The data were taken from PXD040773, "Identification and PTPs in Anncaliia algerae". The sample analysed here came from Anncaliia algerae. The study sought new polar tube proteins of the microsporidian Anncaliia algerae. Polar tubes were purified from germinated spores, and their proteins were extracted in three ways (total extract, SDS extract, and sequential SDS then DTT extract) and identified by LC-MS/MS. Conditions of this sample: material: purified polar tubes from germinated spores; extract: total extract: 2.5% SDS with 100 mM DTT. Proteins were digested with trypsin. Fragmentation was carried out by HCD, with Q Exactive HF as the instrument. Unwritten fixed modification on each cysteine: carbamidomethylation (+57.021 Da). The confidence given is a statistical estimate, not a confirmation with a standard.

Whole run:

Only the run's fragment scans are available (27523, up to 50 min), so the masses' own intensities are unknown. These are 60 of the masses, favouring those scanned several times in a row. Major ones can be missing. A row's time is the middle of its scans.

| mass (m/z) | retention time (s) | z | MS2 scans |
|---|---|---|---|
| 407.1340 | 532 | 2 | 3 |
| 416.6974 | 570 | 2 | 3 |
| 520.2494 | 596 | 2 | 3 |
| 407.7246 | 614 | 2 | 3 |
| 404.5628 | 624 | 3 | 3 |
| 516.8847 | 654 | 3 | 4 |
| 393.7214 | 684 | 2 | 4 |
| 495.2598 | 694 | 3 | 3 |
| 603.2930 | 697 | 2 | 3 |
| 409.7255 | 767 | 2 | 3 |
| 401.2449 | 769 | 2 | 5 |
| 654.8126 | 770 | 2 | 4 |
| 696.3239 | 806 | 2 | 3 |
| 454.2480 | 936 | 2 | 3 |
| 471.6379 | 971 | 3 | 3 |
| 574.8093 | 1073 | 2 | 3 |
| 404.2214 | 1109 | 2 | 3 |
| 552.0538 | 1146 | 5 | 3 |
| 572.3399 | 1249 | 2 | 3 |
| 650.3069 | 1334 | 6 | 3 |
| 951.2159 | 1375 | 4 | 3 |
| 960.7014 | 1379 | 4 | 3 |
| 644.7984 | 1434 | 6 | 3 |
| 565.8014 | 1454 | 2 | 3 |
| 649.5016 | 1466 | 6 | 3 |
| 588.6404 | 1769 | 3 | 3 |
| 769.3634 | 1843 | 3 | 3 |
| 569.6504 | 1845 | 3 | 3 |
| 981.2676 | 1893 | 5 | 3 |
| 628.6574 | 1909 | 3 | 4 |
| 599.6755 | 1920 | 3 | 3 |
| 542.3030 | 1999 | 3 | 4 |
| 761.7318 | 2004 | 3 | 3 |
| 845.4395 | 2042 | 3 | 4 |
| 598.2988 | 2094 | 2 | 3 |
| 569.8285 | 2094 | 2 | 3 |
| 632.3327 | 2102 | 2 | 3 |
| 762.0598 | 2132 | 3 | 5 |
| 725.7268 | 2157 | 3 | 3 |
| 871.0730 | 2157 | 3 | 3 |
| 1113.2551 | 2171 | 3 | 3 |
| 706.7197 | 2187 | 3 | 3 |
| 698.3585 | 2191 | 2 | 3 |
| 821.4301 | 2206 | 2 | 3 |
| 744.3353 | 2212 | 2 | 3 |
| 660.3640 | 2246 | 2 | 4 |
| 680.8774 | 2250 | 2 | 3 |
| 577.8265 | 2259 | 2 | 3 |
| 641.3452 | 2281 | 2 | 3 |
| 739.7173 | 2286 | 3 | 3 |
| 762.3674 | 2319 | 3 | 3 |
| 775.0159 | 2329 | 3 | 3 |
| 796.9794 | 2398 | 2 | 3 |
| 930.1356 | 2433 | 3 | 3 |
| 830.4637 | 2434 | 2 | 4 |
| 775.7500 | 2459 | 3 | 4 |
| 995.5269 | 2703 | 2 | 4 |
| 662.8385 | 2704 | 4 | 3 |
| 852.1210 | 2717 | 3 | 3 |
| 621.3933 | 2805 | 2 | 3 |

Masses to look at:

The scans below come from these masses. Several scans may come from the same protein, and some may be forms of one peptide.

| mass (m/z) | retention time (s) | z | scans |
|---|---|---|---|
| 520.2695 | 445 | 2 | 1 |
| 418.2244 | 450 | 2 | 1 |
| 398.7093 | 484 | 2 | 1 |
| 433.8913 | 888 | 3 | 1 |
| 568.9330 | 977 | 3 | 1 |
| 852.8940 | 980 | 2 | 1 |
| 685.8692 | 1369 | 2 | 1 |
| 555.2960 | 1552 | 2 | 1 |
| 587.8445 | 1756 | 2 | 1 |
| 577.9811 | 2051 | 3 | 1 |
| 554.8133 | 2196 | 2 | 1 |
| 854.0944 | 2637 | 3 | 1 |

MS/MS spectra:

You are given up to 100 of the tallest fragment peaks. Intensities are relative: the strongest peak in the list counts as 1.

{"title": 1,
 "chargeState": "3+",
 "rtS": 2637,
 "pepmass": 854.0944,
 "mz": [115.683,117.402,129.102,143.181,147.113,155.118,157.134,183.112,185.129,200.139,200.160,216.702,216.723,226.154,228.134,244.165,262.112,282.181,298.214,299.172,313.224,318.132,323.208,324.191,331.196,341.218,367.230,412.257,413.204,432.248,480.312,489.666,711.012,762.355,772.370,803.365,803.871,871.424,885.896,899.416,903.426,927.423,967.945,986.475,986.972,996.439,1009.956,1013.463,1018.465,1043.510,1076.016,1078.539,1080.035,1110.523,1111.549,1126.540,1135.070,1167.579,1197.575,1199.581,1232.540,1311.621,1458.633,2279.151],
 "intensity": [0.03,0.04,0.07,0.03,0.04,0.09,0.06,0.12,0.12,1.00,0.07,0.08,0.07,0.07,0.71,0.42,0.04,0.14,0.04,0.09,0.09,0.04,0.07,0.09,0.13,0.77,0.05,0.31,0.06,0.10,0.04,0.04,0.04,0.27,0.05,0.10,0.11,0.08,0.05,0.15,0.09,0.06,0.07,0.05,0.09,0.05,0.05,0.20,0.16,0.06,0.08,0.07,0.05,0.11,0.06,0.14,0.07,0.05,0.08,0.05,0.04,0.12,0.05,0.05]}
Best match: NLLALTESLFM[+15.9949]NAINHGGSETSPK 0.99
Source protein: Uncharacterized protein (H312_03514, A0A059EW76)
Fragment annotation: y_1-H2O 129.10; y_1 147.11; int. LA-CO 157.13; int. LA 185.13; a_2 200.14; y_2-H2O 226.15; b_2 228.13; y_2 244.17; int. LLA 298.21; int. NAI 299.17; a_3 313.22; b_3-H2O 323.21; b_3-NH3 324.19; y_3 331.20; b_3 341.22; b_4 412.26; y_4 432.25; y_8 762.36; y_15++ 803.37; y_15++ M+1 803.87; y_17-CH4SO++ 871.42; y_9 899.42; y_17++ 903.43; y_18++ 967.95; y_19-CH4SO++ 986.48; y_19-CH4SO++ M+1 986.97; y_10-NH3 996.44; y_19-NH3++ 1009.96; y_10 1013.46; y_19++ 1018.47; y_21++ 1110.52; y_11 1126.54; y_12 1197.58; y_13 1311.62

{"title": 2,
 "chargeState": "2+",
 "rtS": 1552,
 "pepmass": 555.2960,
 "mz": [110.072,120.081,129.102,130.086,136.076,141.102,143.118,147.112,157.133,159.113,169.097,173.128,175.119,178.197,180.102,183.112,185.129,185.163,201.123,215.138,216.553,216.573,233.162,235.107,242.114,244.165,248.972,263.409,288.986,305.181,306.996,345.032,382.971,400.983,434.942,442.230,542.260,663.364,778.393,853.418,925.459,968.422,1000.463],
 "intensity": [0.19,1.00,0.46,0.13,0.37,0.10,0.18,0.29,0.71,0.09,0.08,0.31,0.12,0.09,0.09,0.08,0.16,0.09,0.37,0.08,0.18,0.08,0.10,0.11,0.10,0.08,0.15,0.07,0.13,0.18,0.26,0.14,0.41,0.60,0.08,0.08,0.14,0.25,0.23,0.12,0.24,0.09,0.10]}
Best match: ALFDSGTLGTK 0.90
Source protein: Ubiquitin-activating enzyme E1 C-terminal domain-containing protein (H312_02353, A0A059EYX9)
Fragment annotation: immonium F 120.08; y_1-H2O 129.10; y_1-NH3 130.09; y_1 147.11; a_2 157.13; b_2 185.13; y_3 305.18; y_7 663.36; y_8 778.39; y_9 925.46

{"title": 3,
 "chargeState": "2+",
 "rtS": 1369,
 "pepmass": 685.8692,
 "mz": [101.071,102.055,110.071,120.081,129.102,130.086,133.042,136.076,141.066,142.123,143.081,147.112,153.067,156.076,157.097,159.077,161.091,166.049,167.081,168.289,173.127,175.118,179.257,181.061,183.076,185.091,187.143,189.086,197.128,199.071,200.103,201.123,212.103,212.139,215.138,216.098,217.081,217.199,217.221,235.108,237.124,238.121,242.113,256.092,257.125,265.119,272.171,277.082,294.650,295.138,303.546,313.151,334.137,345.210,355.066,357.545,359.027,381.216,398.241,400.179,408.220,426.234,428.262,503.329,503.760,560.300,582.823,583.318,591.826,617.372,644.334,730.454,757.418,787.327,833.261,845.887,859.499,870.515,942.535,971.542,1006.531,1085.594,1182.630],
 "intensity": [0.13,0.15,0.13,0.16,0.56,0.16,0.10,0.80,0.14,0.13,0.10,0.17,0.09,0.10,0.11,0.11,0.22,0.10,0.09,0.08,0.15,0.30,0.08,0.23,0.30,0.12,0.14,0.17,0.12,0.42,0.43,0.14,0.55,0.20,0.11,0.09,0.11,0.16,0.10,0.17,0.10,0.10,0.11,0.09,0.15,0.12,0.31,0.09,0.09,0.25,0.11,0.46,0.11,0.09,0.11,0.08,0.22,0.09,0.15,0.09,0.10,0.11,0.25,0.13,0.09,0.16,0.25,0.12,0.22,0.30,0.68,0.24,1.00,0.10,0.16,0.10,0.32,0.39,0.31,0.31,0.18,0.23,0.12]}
Best match: TSPNTILSEGVPR 0.99
Source protein: Uncharacterized protein (H312_03514, A0A059EW76)
Fragment annotation: immonium E 102.06; a_2 161.09; y_1 175.12; b_2 189.09; y_2 272.17; int. PNT-H2O 295.14; int. PNT 313.15; b_4 400.18; int. PNTI 426.23; y_4 428.26; y_11-H2O++ 582.82; y_11-NH3++ 583.32; y_11++ 591.83; y_6 644.33; y_7 757.42; y_9 971.54; y_10 1085.59; y_11 1182.63

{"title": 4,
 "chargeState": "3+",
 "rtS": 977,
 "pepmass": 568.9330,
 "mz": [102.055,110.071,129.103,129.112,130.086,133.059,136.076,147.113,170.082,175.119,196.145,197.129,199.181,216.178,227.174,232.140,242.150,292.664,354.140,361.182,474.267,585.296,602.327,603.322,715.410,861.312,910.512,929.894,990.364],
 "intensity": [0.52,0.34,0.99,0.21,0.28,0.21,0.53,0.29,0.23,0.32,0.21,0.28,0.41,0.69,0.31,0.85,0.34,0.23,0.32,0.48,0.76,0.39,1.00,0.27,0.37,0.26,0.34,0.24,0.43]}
Best match: SEHYTNEEIQIEGR 0.99
Source protein: inorganic diphosphatase (H312_00354, A0A059F5S9)
Fragment annotation: immonium E 102.06; immonium H 110.07; immonium R 129.11; immonium Y 136.08; y_1 175.12; y_2 232.14; int. IQ 242.15; y_5-H2O++ 292.66; b_3 354.14; y_3 361.18; y_4 474.27; y_5-NH3 585.30; y_5 602.33; y_6 715.41

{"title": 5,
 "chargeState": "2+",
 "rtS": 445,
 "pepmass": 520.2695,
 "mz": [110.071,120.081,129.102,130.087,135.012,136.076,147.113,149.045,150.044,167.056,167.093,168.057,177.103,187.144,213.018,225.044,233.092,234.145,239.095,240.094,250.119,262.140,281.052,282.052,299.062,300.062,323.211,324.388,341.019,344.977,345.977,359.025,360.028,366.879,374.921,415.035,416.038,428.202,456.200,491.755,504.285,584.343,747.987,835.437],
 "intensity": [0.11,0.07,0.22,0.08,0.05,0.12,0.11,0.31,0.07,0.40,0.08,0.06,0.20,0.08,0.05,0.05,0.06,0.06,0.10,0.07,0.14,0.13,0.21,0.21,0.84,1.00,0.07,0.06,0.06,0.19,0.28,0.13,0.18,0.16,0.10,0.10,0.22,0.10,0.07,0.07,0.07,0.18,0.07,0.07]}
Best match: GFGGHPPKDK 0.99
Source protein: Uncharacterized protein (H312_03514, A0A059EW76)
Fragment annotation: immonium H 110.07; immonium F 120.08; y_1-H2O 129.10; y_1-NH3 130.09; y_1 147.11; a_2 177.10; y_2 262.14; a_5 428.20; b_5 456.20; y_9++ 491.76; y_5 584.34; y_8 835.44

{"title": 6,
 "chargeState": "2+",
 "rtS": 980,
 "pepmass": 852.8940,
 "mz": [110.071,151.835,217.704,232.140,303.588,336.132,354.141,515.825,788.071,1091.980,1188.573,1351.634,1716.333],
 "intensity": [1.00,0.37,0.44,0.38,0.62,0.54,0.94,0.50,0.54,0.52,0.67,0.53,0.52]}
Best match: SEHYTNEEIQIEGR 0.60; else another sequence or form 0.40
Source protein: inorganic diphosphatase (H312_00354, A0A059F5S9), if the peptide is right
Fragment annotation: immonium H 110.07; y_2 232.14; b_3-H2O 336.13; b_3 354.14; y_10 1188.57; y_11 1351.63

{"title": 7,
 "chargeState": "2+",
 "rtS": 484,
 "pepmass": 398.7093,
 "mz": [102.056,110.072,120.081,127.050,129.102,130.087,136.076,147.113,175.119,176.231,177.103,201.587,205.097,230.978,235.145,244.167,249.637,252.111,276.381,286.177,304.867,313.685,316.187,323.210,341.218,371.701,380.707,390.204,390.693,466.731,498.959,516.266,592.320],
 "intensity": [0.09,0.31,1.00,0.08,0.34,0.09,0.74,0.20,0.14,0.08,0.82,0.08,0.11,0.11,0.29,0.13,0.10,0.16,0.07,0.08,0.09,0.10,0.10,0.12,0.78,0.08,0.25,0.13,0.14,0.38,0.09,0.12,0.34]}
Relative to scan 5, the neutral mass is about 243.12 Da lighter. Shared peaks include that scan's y_1. Shifted by that mass: scan 5's y_5 to 341.22 (y_3 here), y_8 to 592.32 (y_6 here).
Best match: GFGGHPPK 0.70; else another sequence or form 0.30
Source protein: Uncharacterized protein (H312_03514, A0A059EW76), if the peptide is right
Fragment annotation: immonium H 110.07; immonium F 120.08; y_1-H2O 129.10; y_1-NH3 130.09; y_1 147.11; a_2 177.10; b_2 205.10; y_2 244.17; int. GGH 252.11; y_3-H2O 323.21; y_3 341.22; y_6 592.32

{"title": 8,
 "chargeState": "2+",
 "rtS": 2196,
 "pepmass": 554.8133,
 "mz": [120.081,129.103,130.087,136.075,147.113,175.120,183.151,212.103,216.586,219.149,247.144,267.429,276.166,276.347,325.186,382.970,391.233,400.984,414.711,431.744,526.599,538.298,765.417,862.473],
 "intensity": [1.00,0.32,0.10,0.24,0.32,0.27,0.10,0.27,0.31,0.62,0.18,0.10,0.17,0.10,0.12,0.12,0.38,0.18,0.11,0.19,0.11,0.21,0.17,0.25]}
Best match: FVPNIFPFK 0.99
Source protein: inorganic diphosphatase (H312_00354, A0A059F5S9)
Fragment annotation: immonium F 120.08; y_1-H2O 129.10; y_1-NH3 130.09; y_1 147.11; int. PN 212.10; a_2 219.15; b_2 247.14; int. PNI 325.19; y_3 391.23; y_7++ 431.74; y_4 538.30; y_6 765.42; y_7 862.47

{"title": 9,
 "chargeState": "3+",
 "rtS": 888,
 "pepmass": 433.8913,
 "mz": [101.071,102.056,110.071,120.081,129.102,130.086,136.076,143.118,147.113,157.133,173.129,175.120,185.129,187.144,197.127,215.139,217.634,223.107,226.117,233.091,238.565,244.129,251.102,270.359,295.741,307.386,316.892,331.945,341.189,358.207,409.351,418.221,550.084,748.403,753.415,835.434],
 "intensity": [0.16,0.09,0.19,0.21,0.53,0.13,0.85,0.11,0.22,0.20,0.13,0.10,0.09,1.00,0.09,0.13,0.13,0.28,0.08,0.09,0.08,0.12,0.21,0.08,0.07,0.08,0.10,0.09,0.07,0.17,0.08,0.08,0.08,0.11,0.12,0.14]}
Best match: TIYSSFDKPNK 0.90
Source protein: Ubiquitin-activating enzyme E1 C-terminal domain-containing protein (H312_02353, A0A059EYX9)
Fragment annotation: immonium F 120.08; y_1-H2O 129.10; y_1-NH3 130.09; immonium Y 136.08; y_1 147.11; a_2 187.14; b_2-H2O 197.13; b_2 215.14; int. YS-CO 223.11; int. YS-H2O 233.09; y_2-NH3 244.13; int. YS 251.10; y_3-NH3 341.19; y_3 358.21; y_7++ 418.22; y_6 748.40; y_7 835.43

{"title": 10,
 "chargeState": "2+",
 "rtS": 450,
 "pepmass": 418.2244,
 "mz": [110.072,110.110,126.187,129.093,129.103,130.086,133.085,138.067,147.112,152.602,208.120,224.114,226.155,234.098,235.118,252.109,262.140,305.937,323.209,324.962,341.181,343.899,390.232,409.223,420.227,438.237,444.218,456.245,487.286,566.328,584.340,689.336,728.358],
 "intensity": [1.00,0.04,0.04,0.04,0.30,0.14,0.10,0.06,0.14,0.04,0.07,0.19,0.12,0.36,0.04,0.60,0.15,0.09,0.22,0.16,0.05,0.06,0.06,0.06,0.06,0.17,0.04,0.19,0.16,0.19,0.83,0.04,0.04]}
Against scan 5, this peptide measures about 204.09 Da lighter. Shared peaks include scan 5's y_1, y_2 and y_5. Shifted by that mass: that scan's b_5 to 252.11 (b_3 here).
Best match: GGHPPKDK 0.99
Source protein: Uncharacterized protein (H312_03514, A0A059EW76)
Fragment annotation: immonium H 110.07; y_1-H2O 129.10; y_1-NH3 130.09; y_1 147.11; a_3 224.11; int. PK 226.16; b_3-H2O 234.10; int. HP 235.12; b_3 252.11; y_2 262.14; int. PPK 323.21; int. PKD 341.18; y_3 390.23; prec-H2O++ 409.22; int. PPKD 438.24; y_4 487.29; y_5-H2O 566.33; y_5 584.34; b_7 689.34

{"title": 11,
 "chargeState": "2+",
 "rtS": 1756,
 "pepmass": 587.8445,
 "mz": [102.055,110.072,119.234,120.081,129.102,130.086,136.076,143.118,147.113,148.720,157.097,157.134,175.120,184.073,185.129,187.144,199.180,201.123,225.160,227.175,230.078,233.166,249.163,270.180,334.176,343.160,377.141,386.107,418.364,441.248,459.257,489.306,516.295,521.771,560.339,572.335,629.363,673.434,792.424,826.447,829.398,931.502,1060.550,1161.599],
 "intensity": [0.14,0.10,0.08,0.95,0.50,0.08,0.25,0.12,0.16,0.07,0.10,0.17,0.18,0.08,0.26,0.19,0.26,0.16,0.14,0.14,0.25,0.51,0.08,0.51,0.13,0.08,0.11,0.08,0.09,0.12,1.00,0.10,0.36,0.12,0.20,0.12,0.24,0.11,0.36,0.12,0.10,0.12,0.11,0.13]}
Best match: GVILYGLPGTGK 0.99
Source protein: AAA+ ATPase domain-containing protein (H312_00423, A0A059F5C6)
Fragment annotation: a_2 129.10; y_1-NH3 130.09; immonium Y 136.08; y_1 147.11; b_2 157.10; b_3 270.18; int. LYG 334.18; y_5-H2O 441.25; y_5 459.26; int. VILY 489.31; y_6 572.34; y_7 629.36; y_8 792.42

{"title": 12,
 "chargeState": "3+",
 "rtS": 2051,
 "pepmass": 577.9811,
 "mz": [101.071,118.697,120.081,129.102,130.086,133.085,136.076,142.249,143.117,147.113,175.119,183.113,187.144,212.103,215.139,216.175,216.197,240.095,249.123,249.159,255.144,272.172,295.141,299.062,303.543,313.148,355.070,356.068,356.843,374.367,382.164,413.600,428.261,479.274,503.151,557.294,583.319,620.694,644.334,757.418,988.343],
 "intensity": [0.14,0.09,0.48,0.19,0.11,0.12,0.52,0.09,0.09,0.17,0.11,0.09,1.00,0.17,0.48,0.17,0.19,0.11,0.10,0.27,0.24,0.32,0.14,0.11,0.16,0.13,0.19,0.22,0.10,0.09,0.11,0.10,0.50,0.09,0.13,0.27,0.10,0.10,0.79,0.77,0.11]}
Compared with scan 3, this peptide measures about 361.20 Da heavier. Shared peaks include scan 3's y_1, y_2, y_4, y_6 and y_7.
Best match: TLFTSPNTILSEGVPR 0.90
Source protein: Uncharacterized protein (H312_03514, A0A059EW76)
Fragment annotation: immonium F 120.08; y_1 175.12; a_2 187.14; int. PN 212.10; b_2 215.14; int. FT 249.12; y_2-NH3 255.14; y_2 272.17; int. PNT-H2O 295.14; int. PNT 313.15; y_4 428.26; y_11-NH3++ 583.32; y_6 644.33; y_7 757.42

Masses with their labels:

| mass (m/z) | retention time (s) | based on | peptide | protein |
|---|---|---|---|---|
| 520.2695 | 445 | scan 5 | GFGGHPPKDK | Uncharacterized protein (A0A059EW76) |
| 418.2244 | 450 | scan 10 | GGHPPKDK | Uncharacterized protein (A0A059EW76) |
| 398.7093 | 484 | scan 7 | GFGGHPPK (uncertain) | Uncharacterized protein (A0A059EW76), if the peptide is right |
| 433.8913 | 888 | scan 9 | TIYSSFDKPNK | Ubiquitin-activating enzyme E1 C-terminal domain-containing protein (A0A059EYX9) |
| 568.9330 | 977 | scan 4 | SEHYTNEEIQIEGR | inorganic diphosphatase (A0A059F5S9) |
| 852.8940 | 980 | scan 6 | SEHYTNEEIQIEGR (uncertain) | inorganic diphosphatase (A0A059F5S9), if the peptide is right |
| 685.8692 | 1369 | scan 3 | TSPNTILSEGVPR | Uncharacterized protein (A0A059EW76) |
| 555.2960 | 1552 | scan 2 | ALFDSGTLGTK | Ubiquitin-activating enzyme E1 C-terminal domain-containing protein (A0A059EYX9) |
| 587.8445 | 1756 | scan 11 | GVILYGLPGTGK | AAA+ ATPase domain-containing protein (A0A059F5C6) |
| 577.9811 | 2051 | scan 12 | TLFTSPNTILSEGVPR | Uncharacterized protein (A0A059EW76) |
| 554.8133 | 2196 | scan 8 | FVPNIFPFK | inorganic diphosphatase (A0A059F5S9) |
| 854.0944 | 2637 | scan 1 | NLLALTESLFM[+15.9949]NAINHGGSETSPK | Uncharacterized protein (A0A059EW76) |

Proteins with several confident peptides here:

- Scans 1, 3, 5, 10 and 12: 5 peptides of Uncharacterized protein (H312_03514, A0A059EW76). These scans cover residues 129-168 and 182-191 of its 266 residues. Scan 7 may belong here too.
- Scans 2 and 9: 2 peptides of Ubiquitin-activating enzyme E1 C-terminal domain-containing protein (H312_02353, A0A059EYX9). These scans cover residues 522-532 and 879-889 of its 926 residues.
- Scans 4 and 8: 2 peptides of inorganic diphosphatase (H312_00354, A0A059F5S9). These scans cover residues 76-84 and 246-259 of its 279 residues. Scan 6 may belong here too.